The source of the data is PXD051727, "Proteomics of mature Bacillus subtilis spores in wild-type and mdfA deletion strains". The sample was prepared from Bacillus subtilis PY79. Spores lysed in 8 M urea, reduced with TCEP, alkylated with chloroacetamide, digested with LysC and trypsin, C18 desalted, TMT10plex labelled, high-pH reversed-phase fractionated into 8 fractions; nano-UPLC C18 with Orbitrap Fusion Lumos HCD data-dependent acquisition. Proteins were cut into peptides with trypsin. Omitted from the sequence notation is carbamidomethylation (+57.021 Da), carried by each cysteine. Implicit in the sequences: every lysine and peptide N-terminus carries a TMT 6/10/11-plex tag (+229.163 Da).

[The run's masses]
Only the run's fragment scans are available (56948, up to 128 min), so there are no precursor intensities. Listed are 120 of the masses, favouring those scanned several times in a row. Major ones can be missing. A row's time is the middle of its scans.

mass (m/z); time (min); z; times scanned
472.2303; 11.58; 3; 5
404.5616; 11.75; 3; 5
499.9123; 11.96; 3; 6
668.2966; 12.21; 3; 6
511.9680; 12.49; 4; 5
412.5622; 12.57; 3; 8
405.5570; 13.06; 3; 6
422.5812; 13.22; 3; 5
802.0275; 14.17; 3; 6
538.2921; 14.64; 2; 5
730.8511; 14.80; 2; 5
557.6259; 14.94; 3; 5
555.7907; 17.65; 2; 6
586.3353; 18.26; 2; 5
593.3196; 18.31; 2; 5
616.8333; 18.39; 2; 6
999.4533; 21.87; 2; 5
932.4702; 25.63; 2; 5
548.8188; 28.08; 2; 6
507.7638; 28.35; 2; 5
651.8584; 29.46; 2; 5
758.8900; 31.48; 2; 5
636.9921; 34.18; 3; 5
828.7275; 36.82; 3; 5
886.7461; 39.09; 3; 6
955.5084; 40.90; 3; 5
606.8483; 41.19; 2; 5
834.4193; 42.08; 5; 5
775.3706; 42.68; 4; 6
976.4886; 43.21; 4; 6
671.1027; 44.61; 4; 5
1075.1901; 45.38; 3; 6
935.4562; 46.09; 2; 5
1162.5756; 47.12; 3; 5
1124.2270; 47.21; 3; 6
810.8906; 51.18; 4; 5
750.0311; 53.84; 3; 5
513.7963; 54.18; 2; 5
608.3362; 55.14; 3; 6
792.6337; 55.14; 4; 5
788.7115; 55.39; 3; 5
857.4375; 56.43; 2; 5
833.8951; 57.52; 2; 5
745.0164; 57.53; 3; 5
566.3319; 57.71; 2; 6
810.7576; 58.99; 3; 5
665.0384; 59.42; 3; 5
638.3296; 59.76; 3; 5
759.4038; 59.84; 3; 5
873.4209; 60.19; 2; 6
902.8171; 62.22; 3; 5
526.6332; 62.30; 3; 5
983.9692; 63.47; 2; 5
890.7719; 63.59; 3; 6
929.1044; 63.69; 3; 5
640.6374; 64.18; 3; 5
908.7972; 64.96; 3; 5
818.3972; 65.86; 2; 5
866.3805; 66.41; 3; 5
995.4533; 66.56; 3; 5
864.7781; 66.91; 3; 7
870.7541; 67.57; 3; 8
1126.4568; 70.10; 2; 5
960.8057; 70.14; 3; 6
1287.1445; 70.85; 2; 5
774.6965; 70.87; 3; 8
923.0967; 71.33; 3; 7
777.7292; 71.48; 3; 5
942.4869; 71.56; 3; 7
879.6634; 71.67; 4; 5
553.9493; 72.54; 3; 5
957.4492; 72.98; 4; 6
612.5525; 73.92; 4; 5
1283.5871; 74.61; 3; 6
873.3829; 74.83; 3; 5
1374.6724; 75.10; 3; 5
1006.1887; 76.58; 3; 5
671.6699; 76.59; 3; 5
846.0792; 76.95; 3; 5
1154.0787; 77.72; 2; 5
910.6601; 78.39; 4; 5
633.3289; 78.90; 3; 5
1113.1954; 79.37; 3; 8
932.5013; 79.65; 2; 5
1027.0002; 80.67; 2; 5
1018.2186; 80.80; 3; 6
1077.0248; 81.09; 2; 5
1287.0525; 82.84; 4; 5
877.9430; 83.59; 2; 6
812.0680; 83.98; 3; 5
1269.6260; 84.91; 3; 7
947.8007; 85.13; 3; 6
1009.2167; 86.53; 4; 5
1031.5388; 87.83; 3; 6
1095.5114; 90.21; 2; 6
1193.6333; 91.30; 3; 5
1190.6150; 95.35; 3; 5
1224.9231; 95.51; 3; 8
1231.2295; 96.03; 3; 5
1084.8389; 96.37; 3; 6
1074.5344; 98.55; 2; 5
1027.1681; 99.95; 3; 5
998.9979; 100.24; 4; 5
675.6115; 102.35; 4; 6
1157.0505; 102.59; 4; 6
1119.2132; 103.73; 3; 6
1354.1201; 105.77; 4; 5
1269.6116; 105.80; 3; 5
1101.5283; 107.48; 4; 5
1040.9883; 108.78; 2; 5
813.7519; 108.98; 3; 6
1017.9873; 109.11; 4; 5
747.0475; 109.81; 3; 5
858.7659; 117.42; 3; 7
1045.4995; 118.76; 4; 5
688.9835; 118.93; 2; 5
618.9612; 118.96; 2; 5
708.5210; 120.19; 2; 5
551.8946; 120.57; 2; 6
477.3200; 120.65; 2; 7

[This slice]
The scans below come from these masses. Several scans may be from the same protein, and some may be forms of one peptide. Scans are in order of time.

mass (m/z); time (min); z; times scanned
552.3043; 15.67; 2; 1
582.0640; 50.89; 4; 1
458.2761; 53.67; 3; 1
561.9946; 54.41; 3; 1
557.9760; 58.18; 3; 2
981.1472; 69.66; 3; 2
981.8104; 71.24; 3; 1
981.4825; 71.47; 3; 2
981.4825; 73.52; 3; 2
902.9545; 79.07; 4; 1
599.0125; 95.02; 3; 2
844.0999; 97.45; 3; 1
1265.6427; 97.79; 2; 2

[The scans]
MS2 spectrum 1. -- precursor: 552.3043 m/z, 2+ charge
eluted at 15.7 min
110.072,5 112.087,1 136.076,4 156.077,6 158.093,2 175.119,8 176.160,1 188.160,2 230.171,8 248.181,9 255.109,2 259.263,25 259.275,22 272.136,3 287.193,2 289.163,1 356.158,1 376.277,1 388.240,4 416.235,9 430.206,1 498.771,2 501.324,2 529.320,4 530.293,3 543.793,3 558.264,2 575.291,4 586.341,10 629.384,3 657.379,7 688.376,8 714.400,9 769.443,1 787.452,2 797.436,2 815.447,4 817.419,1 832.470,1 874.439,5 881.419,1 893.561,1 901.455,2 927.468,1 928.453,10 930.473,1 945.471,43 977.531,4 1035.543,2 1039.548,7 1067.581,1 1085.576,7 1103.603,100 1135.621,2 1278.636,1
Interpretation: GEIGAGTNR, probability 99%
Protein: Phosphoglucomutase (pgcA, P18159)
Explained peaks: 112.087 is immonium R-NH3; 158.093 is y(1)-NH3+; 175.119 is y(1)+; 230.171 is tag ion; 272.136 is y(2)-NH3+; 287.193 is b(1)+; 289.163 is y(2)+; 388.240 is a(2)+; 416.235 is b(2)+; 430.206 is y(4)-NH3+; 501.324 is a(3)+; 529.320 is b(3)+; 543.793 is precursor-NH3++; 558.264 is y(6)-NH3+; 575.291 is y(6)+; 586.341 is b(4)+; 629.384 is a(5)+; 657.379 is b(5)+; 688.376 is y(7)+; 714.400 is b(6)+; 787.452 is a(7)+; 797.436 is b(7)-H2O+; 815.447 is b(7)+; 817.419 is y(8)+; 1103.603 is precursor+

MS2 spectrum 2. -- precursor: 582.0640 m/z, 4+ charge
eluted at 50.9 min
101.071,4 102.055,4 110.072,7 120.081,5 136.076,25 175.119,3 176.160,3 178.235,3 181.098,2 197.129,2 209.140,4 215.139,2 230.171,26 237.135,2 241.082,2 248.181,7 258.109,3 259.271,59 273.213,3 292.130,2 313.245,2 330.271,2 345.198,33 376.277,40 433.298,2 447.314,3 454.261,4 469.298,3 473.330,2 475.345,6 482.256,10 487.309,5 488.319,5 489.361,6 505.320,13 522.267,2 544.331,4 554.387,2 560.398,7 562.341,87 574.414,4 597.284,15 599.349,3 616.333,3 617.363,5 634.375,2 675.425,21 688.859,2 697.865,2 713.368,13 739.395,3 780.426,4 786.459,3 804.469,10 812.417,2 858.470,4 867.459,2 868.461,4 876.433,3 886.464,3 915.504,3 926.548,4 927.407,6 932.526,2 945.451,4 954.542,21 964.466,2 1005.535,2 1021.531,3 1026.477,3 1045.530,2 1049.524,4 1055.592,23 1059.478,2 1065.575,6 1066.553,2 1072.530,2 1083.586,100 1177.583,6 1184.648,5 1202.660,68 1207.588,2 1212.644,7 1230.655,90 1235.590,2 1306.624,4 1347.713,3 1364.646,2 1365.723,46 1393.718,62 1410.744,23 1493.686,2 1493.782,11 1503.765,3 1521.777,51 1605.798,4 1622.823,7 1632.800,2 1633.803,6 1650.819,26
Interpretation: N[Deamidated]HDKEFYQEIGQ[Deamidated]K, probability 99%
Protein: Glucose starvation-inducible protein B (gsiB, P26907)
Explained peaks: 101.071 is immonium Q; 102.055 is immonium E; 110.072 is immonium H; 120.081 is immonium F; 136.076 is immonium Y; 230.171 is tag ion; 258.109 is int(QE); 292.130 is int(YQ); 345.198 is b(1)+; 376.277 is y(1)+; 454.261 is a(2)+; 482.256 is b(2)+; 487.309 is y(2)-H2O+; 505.320 is y(2)+; 544.331 is y(3)-H2O+; 562.341 is y(3)+; 597.284 is b(3)+; 634.375 is int(KEF); 675.425 is y(4)+; 739.395 is int(HDKE); 786.459 is y(5)-H2O+; 804.469 is y(5)+; 915.504 is y(6)-NH3+; 926.548 is a(4)+; 932.526 is y(6)+; 954.542 is b(4)+; 1055.592 is a(5)+; 1065.575 is b(5)-H2O+; 1066.553 is b(5)-NH3+; 1083.586 is b(5)+; 1202.660 is a(6)+; 1212.644 is b(6)-H2O+; 1230.655 is b(6)+; 1365.723 is a(7)+; 1393.718 is b(7)+; 1493.782 is a(8)+; 1503.765 is b(8)-H2O+; 1521.777 is b(8)+; 1622.823 is a(9)+; 1632.800 is b(9)-H2O+; 1633.803 is b(9)-NH3+; 1650.819 is b(9)+

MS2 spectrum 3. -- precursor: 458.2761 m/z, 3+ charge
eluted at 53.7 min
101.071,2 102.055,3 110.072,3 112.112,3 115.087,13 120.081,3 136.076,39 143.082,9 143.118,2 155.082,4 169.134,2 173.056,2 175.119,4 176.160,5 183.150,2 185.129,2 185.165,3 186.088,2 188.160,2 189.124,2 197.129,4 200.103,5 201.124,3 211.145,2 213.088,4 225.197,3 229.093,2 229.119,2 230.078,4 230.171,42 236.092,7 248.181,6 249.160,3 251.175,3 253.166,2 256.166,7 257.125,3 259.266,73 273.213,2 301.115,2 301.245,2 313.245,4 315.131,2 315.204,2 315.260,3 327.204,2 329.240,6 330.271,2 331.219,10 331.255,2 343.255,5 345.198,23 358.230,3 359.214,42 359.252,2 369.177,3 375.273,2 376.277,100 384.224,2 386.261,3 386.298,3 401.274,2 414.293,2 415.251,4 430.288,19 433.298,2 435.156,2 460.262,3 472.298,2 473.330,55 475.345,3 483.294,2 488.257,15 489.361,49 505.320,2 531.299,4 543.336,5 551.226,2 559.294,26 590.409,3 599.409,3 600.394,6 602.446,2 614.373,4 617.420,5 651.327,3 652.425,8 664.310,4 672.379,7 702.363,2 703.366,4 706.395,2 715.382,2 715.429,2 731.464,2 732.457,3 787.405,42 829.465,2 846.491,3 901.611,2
Interpretation: EEAIDLPK, probability 99%
Protein: Phosphoglucomutase (pgcA, P18159)
Explained peaks: 102.055 is immonium E; 230.171 is tag ion; 331.219 is a(1)+; 359.214 is b(1)+; 359.252 is y(1)-NH3+; 376.277 is y(1)+; 460.262 is a(2)+; 473.330 is y(2)+; 488.257 is b(2)+; 531.299 is a(3)+; 559.294 is b(3)+; 672.379 is b(4)+; 787.405 is b(5)+

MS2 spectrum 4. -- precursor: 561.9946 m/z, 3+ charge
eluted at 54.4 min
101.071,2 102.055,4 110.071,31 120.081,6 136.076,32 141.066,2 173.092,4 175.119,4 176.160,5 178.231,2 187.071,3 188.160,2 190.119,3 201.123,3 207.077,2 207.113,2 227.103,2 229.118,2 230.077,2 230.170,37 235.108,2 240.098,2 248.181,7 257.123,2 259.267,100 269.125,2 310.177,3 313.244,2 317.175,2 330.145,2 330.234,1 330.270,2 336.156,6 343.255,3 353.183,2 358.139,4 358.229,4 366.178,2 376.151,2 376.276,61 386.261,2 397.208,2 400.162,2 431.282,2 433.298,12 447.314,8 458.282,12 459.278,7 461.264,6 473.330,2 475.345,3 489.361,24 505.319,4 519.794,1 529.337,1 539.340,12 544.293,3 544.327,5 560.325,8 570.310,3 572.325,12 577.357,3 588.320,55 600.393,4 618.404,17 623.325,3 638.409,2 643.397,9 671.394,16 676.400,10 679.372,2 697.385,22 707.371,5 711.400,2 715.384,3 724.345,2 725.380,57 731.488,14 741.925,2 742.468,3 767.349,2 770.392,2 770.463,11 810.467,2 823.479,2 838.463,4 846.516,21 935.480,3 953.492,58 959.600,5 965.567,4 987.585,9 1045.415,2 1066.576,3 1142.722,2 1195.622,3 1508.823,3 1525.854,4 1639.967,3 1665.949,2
Interpretation: QTEHLDLELK, probability 99%
Protein: Phosphoglucomutase (pgcA, P18159)
Explained peaks: 101.071 is immonium Q; 102.055 is immonium E; 110.071 is immonium H; 201.123 is int(LD-CO); 229.118 is int(LD); 230.170 is tag ion; 330.234 is a(1)+; 358.229 is b(1)+; 366.178 is int(HLD); 376.276 is y(1)+; 431.282 is a(2)+; 459.278 is b(2)+; 489.361 is y(2)+; 560.325 is a(3)+; 570.310 is b(3)-H2O+; 588.320 is b(3)+; 600.393 is y(3)-H2O+; 618.404 is y(3)+; 697.385 is a(4)+; 707.371 is b(4)-H2O+; 725.380 is b(4)+; 731.488 is y(4)+; 810.467 is a(5)+; 838.463 is b(5)+; 846.516 is y(5)+; 935.480 is b(6)-H2O+; 953.492 is b(6)+; 959.600 is y(6)+; 1066.576 is b(7)+; 1195.622 is b(8)+

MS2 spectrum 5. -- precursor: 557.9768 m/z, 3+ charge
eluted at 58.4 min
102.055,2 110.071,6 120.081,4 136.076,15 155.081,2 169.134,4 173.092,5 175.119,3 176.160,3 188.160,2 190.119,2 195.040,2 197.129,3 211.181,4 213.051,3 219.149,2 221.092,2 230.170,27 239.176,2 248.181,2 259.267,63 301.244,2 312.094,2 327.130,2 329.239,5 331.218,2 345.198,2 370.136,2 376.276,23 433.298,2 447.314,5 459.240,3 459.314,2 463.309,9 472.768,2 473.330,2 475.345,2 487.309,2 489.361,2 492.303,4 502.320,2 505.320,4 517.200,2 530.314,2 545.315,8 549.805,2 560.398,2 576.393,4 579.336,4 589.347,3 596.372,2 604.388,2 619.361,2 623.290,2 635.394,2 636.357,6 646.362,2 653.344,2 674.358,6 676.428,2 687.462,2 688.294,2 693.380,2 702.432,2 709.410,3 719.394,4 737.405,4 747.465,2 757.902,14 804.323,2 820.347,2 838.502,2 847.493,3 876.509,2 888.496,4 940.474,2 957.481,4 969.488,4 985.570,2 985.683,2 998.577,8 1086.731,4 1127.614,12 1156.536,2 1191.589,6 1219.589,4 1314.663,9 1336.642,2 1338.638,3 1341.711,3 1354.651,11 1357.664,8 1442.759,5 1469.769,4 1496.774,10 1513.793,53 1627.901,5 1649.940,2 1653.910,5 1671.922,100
Interpretation: TVDEIVESTAK plus a sodium ion in place of a proton (+21.982 Da), site not determined, probability 40%; else none of these, probability 60%
Protein: Phosphoglucomutase (pgcA, P18159), if the peptide is right
Explained peaks: 102.055 is immonium E; 230.170 is tag ion; 331.218 is b(1)+; 376.276 is y(1)+; 447.314 is y(2)+; 545.315 is b(3)+; 635.394 is y(4)+; 646.362 is a(4)+; 674.358 is b(4)+; 998.577 is y(7)+; 1127.614 is y(8)+; 1341.711 is y(10)+; 1671.922 is precursor+

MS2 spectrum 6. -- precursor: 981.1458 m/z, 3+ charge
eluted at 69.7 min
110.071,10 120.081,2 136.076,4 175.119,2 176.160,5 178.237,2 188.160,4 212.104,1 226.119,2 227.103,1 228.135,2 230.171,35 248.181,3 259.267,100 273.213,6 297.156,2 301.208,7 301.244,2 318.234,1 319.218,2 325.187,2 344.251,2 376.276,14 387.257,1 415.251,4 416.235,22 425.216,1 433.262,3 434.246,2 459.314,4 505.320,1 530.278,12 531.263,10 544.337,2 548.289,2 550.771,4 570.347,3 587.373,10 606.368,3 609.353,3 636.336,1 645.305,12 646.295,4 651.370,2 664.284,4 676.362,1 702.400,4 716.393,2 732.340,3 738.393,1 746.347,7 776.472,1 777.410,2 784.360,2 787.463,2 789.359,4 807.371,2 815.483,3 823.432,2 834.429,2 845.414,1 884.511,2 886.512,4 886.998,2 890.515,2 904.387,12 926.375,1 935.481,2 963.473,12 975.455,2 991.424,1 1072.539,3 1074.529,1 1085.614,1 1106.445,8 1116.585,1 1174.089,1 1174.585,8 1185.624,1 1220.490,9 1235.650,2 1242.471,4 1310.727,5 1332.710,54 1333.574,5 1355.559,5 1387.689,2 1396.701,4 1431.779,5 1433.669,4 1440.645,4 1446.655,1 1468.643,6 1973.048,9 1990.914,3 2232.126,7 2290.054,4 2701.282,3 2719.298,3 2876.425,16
Interpretation: NANFTGEHFADQEFDVNAVTEK, probability 90%
Protein: Quinol oxidase subunit 2 (qoxA, P34957)
Explained peaks: 110.071 is immonium H; 120.081 is immonium F; 230.171 is tag ion; 376.276 is y(1)+; 387.257 is a(2)+; 415.251 is b(2)+; 505.320 is y(2)+; 550.771 is b(8)++; 606.368 is y(3)+; 676.362 is b(4)+; 776.472 is y(5)+; 777.410 is b(5)+; 834.429 is b(6)+; 890.515 is y(6)+; 935.481 is a(7)+; 963.473 is b(7)+; 1433.669 is b(11)+

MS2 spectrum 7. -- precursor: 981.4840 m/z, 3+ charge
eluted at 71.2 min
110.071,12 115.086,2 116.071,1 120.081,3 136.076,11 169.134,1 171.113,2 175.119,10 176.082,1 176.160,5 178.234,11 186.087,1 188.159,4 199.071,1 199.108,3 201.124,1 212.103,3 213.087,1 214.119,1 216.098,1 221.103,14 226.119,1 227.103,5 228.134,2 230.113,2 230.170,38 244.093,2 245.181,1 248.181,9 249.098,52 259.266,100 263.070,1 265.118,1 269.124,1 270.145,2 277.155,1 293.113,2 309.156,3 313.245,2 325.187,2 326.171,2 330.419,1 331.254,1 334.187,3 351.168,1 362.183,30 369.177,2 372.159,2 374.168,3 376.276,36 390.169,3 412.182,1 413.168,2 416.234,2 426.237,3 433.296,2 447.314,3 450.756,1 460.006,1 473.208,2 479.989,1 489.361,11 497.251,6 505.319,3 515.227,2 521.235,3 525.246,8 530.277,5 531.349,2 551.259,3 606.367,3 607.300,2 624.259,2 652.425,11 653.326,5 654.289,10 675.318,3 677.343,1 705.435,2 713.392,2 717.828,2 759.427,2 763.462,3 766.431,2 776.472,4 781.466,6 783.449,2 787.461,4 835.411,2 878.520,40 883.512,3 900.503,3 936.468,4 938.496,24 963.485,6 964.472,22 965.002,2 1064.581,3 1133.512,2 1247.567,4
Against scan 6, the neutral mass is about 1.01 Da heavier. The peaks in common include that scan's y(1)+, y(2)+, y(3)+ and y(5)+.
Interpretation: N[Deamidated]ANFTGEHFADQEFDVNAVTEK, probability 85%; else none of these, probability 15%
Protein: Quinol oxidase subunit 2 (qoxA, P34957)
Explained peaks: 110.071 is immonium H; 120.081 is immonium F; 230.170 is tag ion; 376.276 is y(1)+; 416.234 is b(2)+; 505.319 is y(2)+; 530.277 is b(3)+; 551.259 is b(8)++; 606.367 is y(3)+; 677.343 is b(4)+; 705.435 is y(4)+; 717.828 is b(11)++; 776.472 is y(5)+; 835.411 is b(6)+

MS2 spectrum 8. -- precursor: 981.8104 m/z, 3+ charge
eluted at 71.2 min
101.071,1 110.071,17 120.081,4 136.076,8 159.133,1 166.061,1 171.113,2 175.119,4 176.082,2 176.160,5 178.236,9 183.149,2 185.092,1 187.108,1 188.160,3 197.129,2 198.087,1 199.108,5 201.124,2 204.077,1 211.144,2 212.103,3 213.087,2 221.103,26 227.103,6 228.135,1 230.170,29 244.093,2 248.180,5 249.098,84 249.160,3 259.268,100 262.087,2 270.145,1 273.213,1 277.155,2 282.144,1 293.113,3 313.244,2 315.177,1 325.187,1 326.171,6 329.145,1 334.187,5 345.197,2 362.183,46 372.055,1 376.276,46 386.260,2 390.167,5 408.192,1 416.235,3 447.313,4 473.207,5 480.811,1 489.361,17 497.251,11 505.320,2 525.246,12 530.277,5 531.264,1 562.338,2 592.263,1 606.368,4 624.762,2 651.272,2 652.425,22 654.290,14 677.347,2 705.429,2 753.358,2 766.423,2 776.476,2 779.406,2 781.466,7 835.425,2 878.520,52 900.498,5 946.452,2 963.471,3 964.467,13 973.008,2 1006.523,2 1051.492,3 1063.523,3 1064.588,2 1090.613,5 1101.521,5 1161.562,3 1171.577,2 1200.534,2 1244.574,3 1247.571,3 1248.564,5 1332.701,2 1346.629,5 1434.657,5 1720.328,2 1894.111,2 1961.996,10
Interpretation: N[Deamidated]ANFTGEHFADQEFDVNAVTEK as its M+1 isotope, probability 65%; else N[Deamidated]ANFTGEHFADQEFDVN[Deamidated]AVTEK, probability 15%; else N[Deamidated]ANFTGEHFADQ[Deamidated]EFDVNAVTEK, probability 5%
Protein: Quinol oxidase subunit 2 (qoxA, P34957)
Explained peaks, assuming the first: 101.071 is immonium Q; 110.071 is immonium H; 120.081 is immonium F; 230.170 is tag ion; 345.197 is b(1)+; 376.276 is y(1)+; 416.235 is b(2)+; 505.320 is y(2)+; 530.277 is b(3)+; 606.368 is y(3)+; 677.347 is b(4)+; 705.429 is y(4)+; 776.476 is y(5)+; 835.425 is b(6)+; 946.452 is b(7)-H2O+; 964.467 is b(7)+; 1101.521 is b(8)+; 1434.657 is b(11)+

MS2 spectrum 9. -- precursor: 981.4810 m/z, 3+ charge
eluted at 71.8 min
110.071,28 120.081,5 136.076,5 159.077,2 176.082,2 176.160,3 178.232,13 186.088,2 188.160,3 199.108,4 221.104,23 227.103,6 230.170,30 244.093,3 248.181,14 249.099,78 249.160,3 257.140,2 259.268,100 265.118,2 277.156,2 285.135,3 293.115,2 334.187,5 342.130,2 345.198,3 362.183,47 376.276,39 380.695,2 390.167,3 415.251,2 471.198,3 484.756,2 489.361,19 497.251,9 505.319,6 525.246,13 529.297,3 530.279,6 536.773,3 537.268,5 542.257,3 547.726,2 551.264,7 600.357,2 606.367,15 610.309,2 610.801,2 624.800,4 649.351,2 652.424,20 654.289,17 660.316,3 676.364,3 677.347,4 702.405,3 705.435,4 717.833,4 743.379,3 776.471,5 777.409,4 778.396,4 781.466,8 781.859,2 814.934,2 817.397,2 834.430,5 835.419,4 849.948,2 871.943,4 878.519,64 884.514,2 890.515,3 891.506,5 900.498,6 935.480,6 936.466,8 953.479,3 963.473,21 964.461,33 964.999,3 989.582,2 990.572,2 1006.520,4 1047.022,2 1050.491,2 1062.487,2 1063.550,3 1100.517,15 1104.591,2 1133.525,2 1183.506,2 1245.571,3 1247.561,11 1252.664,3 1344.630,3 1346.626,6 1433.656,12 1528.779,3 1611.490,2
Same precursor as scan 7. Recurring here: that scan's b(6)+, b(8)++, b(11)++, y(1)+, y(2)+, y(3)+, y(4)+ and y(5)+.
Interpretation: N[Deamidated]ANFTGEHFADQEFDVNAVTEK, probability 55%; else NAN[Deamidated]FTGEHFADQEFDVNAVTEK, probability 45%
These differ only in where the modification sits.
Protein: Quinol oxidase subunit 2 (qoxA, P34957)
Explained peaks, assuming the first: 110.071 is immonium H; 120.081 is immonium F; 230.170 is tag ion; 345.198 is b(1)+; 376.276 is y(1)+; 471.198 is int(GEHF); 505.319 is y(2)+; 530.279 is b(3)+; 542.257 is b(8)-H2O++; 551.264 is b(8)++; 606.367 is y(3)+; 624.800 is b(9)++; 649.351 is a(4)+; 660.316 is b(10)++; 677.347 is b(4)+; 705.435 is y(4)+; 717.833 is b(11)++; 776.471 is y(5)+; 778.396 is b(5)+; 781.859 is b(12)++; 817.397 is b(6)-H2O+; 835.419 is b(6)+; 890.515 is y(6)+; 936.466 is a(7)+; 964.461 is b(7)+; 989.582 is y(7)+

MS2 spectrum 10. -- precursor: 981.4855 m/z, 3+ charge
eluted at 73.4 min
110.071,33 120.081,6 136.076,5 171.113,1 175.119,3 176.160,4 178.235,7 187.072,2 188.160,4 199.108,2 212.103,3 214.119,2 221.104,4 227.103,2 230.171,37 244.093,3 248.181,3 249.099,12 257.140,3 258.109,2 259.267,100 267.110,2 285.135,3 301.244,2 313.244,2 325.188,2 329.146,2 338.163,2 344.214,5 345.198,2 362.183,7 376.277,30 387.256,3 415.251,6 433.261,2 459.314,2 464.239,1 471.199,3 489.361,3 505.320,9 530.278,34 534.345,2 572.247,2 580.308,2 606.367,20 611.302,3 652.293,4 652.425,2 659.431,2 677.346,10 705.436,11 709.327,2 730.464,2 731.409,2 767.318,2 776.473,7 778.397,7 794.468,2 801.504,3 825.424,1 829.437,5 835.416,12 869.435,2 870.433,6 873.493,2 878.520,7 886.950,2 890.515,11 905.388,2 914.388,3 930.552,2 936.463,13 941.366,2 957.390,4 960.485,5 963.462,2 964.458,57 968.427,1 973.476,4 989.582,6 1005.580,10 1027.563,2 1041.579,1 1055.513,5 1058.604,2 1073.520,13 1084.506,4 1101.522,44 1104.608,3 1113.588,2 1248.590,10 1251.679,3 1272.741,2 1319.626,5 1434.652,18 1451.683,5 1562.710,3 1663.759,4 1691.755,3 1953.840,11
The same precursor as scan 7, but 2 min later. A modification may sit on another residue here, which would move the fragments between the two sites. The peaks in common include scan 7's b(3)+, b(4)+, b(6)+, y(1)+, y(2)+, y(3)+, y(4)+ and y(5)+.
Interpretation: NAN[Deamidated]FTGEHFADQEFDVNAVTEK, probability 85%; else none of these, probability 15%
Protein: Quinol oxidase subunit 2 (qoxA, P34957)
Explained peaks: 110.071 is immonium H; 120.081 is immonium F; 171.113 is int(AV); 187.072 is int(AN[Deamidated]); 214.119 is int(VN); 230.171 is tag ion; 244.093 is int(DQ); 249.099 is int(EH-H2O); 257.140 is int(HF-CO); 258.109 is int(QE); 267.110 is int(EH); 285.135 is int(HF); 329.146 is int(DVN); 344.214 is b(1)+; 376.277 is y(1)+; 387.256 is a(2)+; 415.251 is b(2)+; 471.199 is int(GEHF); 505.320 is y(2)+; 530.278 is b(3)+; 606.367 is y(3)+; 677.346 is b(4)+; 705.436 is y(4)+; 776.473 is y(5)+; 778.397 is b(5)+; 835.416 is b(6)+; 873.493 is y(6)-NH3+; 890.515 is y(6)+; 936.463 is a(7)+; 964.458 is b(7)+; 968.427 is b(15)-H2O++; 989.582 is y(7)+; 1073.520 is a(8)+; 1101.522 is b(8)+; 1104.608 is y(8)+; 1248.590 is b(9)+; 1251.679 is y(9)+; 1319.626 is b(10)+; 1434.652 is b(11)+; 1562.710 is b(12)+; 1663.759 is a(13)+; 1691.755 is b(13)+; 1953.840 is b(15)+

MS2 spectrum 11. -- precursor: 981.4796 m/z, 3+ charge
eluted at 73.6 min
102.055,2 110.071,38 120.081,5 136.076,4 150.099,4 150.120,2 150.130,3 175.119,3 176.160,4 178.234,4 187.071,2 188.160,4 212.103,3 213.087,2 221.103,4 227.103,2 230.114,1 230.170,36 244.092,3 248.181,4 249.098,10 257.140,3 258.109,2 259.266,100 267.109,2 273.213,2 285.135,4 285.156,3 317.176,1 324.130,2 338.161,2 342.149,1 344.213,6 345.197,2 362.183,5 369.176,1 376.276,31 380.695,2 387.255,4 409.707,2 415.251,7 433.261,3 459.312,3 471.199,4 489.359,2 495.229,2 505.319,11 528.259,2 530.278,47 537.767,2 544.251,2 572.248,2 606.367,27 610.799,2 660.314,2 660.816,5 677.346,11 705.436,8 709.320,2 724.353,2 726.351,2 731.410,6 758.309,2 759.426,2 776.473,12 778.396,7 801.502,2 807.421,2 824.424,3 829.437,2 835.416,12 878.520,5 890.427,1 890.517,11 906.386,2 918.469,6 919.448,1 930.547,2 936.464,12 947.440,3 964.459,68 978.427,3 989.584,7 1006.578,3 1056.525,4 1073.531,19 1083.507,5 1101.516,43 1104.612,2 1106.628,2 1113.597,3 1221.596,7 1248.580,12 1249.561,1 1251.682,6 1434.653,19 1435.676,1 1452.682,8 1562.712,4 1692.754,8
The same precursor as scan 7, but 2 min later. A modification may sit on another residue here, which would move the fragments between the two sites. The peaks in common include scan 7's b(3)+, b(4)+, b(6)+, y(1)+, y(2)+, y(3)+, y(4)+ and y(5)+.
Interpretation: NAN[Deamidated]FTGEHFADQEFDVNAVTEK, probability 98%
Protein: Quinol oxidase subunit 2 (qoxA, P34957)
Explained peaks: 102.055 is immonium E; 110.071 is immonium H; 120.081 is immonium F; 187.071 is int(AN[Deamidated]); 230.114 is int(QE-CO); 230.170 is tag ion; 244.092 is int(DQ); 249.098 is int(EH-H2O); 257.140 is int(HF-CO); 258.109 is int(QE); 267.109 is int(EH); 285.135 is int(HF); 285.156 is int(VNA); 324.130 is int(GEH); 344.213 is b(1)+; 376.276 is y(1)+; 387.255 is a(2)+; 415.251 is b(2)+; 471.199 is int(GEHF); 505.319 is y(2)+; 530.278 is b(3)+; 606.367 is y(3)+; 660.314 is b(10)++; 677.346 is b(4)+; 705.436 is y(4)+; 709.320 is b(11)-NH3++; 776.473 is y(5)+; 778.396 is b(5)+; 807.421 is a(6)+; 835.416 is b(6)+; 890.517 is y(6)+; 936.464 is a(7)+; 947.440 is b(7)-NH3+; 964.459 is b(7)+; 989.584 is y(7)+; 1083.507 is b(8)-H2O+; 1101.516 is b(8)+; 1104.612 is y(8)+; 1248.580 is b(9)+; 1251.682 is y(9)+; 1434.653 is b(11)+; 1562.712 is b(12)+

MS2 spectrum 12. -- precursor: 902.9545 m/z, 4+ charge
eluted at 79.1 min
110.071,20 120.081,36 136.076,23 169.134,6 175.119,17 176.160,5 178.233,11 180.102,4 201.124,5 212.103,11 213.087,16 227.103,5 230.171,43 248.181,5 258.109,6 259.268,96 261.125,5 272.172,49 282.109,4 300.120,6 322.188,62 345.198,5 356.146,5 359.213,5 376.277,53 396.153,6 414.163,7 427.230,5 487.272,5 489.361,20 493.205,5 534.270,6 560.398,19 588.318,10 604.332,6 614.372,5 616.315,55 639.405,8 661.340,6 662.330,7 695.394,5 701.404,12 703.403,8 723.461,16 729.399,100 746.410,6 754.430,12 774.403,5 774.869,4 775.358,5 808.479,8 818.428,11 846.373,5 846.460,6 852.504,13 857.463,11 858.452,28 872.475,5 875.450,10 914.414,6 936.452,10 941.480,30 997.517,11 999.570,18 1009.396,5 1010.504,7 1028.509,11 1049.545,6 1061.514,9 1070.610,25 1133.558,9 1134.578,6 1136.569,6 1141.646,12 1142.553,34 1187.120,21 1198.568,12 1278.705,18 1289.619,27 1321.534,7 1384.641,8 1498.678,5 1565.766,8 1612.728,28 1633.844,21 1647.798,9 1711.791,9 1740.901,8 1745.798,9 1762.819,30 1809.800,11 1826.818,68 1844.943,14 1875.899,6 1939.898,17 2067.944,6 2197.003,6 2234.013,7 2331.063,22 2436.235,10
Interpretation: EQELPDSNFSTVTSPNPEEHAAFEYAIK, probability 99%
Protein: Phosphoglucomutase (pgcA, P18159)
Explained peaks: 110.071 is immonium H; 120.081 is immonium F; 136.076 is immonium Y; 230.171 is tag ion; 282.109 is int(PDS-H2O); 300.120 is int(PDS); 356.146 is int(PEE); 359.213 is b(1)+; 376.277 is y(1)+; 396.153 is int(EEH); 414.163 is int(PDSN); 487.272 is b(2)+; 489.361 is y(2)+; 493.205 is int(PEEH); 560.398 is y(3)+; 588.318 is a(3)+; 616.315 is b(3)+; 701.404 is a(4)+; 723.461 is y(4)+; 729.399 is b(4)+; 852.504 is y(5)+; 941.480 is b(6)+; 999.570 is y(6)+; 1010.504 is b(7)-H2O+; 1028.509 is b(7)+; 1070.610 is y(7)+; 1141.646 is y(8)+; 1142.553 is b(8)+; 1278.705 is y(9)+; 1289.619 is b(9)+; 1633.844 is y(12)+; 1844.943 is y(14)+

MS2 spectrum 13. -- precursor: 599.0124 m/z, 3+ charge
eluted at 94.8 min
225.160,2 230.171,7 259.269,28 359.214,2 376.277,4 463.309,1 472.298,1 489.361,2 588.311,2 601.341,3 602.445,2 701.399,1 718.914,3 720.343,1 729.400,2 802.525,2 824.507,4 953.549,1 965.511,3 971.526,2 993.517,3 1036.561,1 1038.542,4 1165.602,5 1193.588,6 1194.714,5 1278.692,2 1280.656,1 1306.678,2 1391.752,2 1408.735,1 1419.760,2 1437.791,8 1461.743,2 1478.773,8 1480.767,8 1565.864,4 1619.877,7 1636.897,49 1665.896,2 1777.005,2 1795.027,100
Interpretation: EITPFM[Oxidation]NDLIK, probability 90%
Protein: Lipoteichoic acid synthase-like YvgJ (yvgJ, O32206)
Explained peaks: 230.171 is tag ion; 359.214 is b(1)+; 376.277 is y(1)+; 472.298 is b(2)+; 489.361 is y(2)+; 602.445 is y(3)+

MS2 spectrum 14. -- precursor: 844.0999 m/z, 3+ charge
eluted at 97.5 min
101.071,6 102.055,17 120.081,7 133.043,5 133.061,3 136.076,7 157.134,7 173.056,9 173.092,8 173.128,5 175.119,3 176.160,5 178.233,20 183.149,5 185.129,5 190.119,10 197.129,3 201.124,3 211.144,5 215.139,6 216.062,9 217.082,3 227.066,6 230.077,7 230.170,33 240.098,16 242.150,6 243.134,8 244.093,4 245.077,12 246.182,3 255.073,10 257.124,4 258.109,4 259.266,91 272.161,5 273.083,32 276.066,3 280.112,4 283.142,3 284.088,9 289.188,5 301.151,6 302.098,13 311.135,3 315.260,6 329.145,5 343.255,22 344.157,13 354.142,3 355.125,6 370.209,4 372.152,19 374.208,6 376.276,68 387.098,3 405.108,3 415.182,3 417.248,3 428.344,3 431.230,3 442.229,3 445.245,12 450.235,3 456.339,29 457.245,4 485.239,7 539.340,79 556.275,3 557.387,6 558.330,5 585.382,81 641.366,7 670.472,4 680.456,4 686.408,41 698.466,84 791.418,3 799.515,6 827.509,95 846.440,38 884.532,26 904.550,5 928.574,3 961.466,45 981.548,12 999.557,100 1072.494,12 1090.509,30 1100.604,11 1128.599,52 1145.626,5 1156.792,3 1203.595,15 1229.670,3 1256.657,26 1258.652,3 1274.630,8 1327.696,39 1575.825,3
Interpretation: LIELEGDEQALEDCFYK, probability 99%
Protein: Phosphoglucomutase (pgcA, P18159)
Explained peaks: 101.071 is immonium Q; 102.055 is immonium E; 120.081 is immonium F; 133.043 is immonium C(cam); 136.076 is immonium Y; 157.134 is int(AL-CO); 173.056 is int(GD); 185.129 is int(AL); 215.139 is int(IE-CO); 217.082 is int(DE-CO); 227.066 is int(DE-H2O); 230.170 is tag ion; 240.098 is int(EQ-H2O); 243.134 is int(IE); 245.077 is int(DE); 258.109 is int(EQ); 276.066 is int(DC); 284.088 is int(EGD-H2O); 302.098 is int(EGD); 311.135 is int(EQA-H2O); 315.260 is a(1)+; 329.145 is int(EQA); 343.255 is b(1)+; 376.276 is y(1)+; 387.098 is int(EDC-H2O); 405.108 is int(EDC); 415.182 is int(LEGD); 428.344 is a(2)+; 442.229 is int(EQAL); 456.339 is b(2)+; 539.340 is y(2)+; 557.387 is a(3)+; 585.382 is b(3)+; 670.472 is a(4)+; 680.456 is b(4)-H2O+; 686.408 is y(3)+; 698.466 is b(4)+; 799.515 is a(5)+; 827.509 is b(5)+; 846.440 is y(4)+; 884.532 is b(6)+; 961.466 is y(5)+; 981.548 is b(7)-H2O+; 999.557 is b(7)+; 1072.494 is y(6)-H2O+; 1090.509 is y(6)+; 1100.604 is a(8)+; 1128.599 is b(8)+; 1203.595 is y(7)+; 1256.657 is b(9)+; 1274.630 is y(8)+; 1327.696 is b(10)+

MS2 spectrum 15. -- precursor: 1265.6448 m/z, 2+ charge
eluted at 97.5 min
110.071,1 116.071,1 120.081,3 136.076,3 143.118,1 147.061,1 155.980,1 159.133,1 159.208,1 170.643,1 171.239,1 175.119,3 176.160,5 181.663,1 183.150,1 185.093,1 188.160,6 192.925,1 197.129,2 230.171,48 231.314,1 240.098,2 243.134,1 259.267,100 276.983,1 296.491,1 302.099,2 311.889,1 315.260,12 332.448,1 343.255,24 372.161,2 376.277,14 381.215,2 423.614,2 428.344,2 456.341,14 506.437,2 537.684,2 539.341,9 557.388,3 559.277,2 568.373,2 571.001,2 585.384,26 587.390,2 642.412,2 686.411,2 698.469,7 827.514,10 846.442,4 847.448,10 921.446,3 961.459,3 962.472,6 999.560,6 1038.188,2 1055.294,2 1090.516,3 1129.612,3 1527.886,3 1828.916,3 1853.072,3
Same neutral mass as scan 14, at another charge and at about the same time. Shared peaks include scan 14's b(4)+, b(5)+, b(7)+, y(1)+, y(2)+, y(3)+, y(4)+ and y(6)+.
Interpretation: LIELEGDEQALEDCFYK, probability 99%
Protein: Phosphoglucomutase (pgcA, P18159)
Explained peaks: 120.081 is immonium F; 136.076 is immonium Y; 230.171 is tag ion; 302.099 is int(EGD); 315.260 is a(1)+; 343.255 is b(1)+; 376.277 is y(1)+; 428.344 is a(2)+; 456.341 is b(2)+; 539.341 is y(2)+; 557.388 is a(3)+; 585.384 is b(3)+; 686.411 is y(3)+; 698.469 is b(4)+; 827.514 is b(5)+; 846.442 is y(4)+; 999.560 is b(7)+; 1090.516 is y(6)+

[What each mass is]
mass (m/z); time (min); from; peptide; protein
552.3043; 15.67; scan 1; GEIGAGTNR; pgcA
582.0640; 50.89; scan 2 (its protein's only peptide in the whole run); N[Deamidated]HDKEFYQEIGQ[Deamidated]K; gsiB (rests on one peptide)
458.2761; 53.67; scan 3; EEAIDLPK; pgcA
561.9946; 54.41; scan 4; QTEHLDLELK; pgcA
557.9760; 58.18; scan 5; TVDEIVESTAK with a sodium ion in place of a proton (+21.982 Da) (unlocalised) (only a guess); pgcA, if the peptide is right
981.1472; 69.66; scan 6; NANFTGEHFADQEFDVNAVTEK; qoxA
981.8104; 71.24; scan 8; N[Deamidated]ANFTGEHFADQEFDVNAVTEK as its M+1 isotope (modification uncertain); qoxA
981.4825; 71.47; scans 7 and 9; N[Deamidated]ANFTGEHFADQEFDVNAVTEK; qoxA
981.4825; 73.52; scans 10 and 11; NAN[Deamidated]FTGEHFADQEFDVNAVTEK; qoxA
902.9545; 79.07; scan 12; EQELPDSNFSTVTSPNPEEHAAFEYAIK; pgcA
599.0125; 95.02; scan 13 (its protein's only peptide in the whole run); EITPFM[Oxidation]NDLIK; yvgJ (rests on one peptide)
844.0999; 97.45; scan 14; LIELEGDEQALEDCFYK; pgcA
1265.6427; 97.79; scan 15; LIELEGDEQALEDCFYK; pgcA

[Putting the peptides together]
- Scans 1, 3, 4, 12, 14 and 15: 5 peptides of Phosphoglucomutase (pgcA, P18159). These scans cover residues 12-21, 24-40, 51-59, 262-289 and 511-518 of its 581 residues. Scan 5 may belong here too.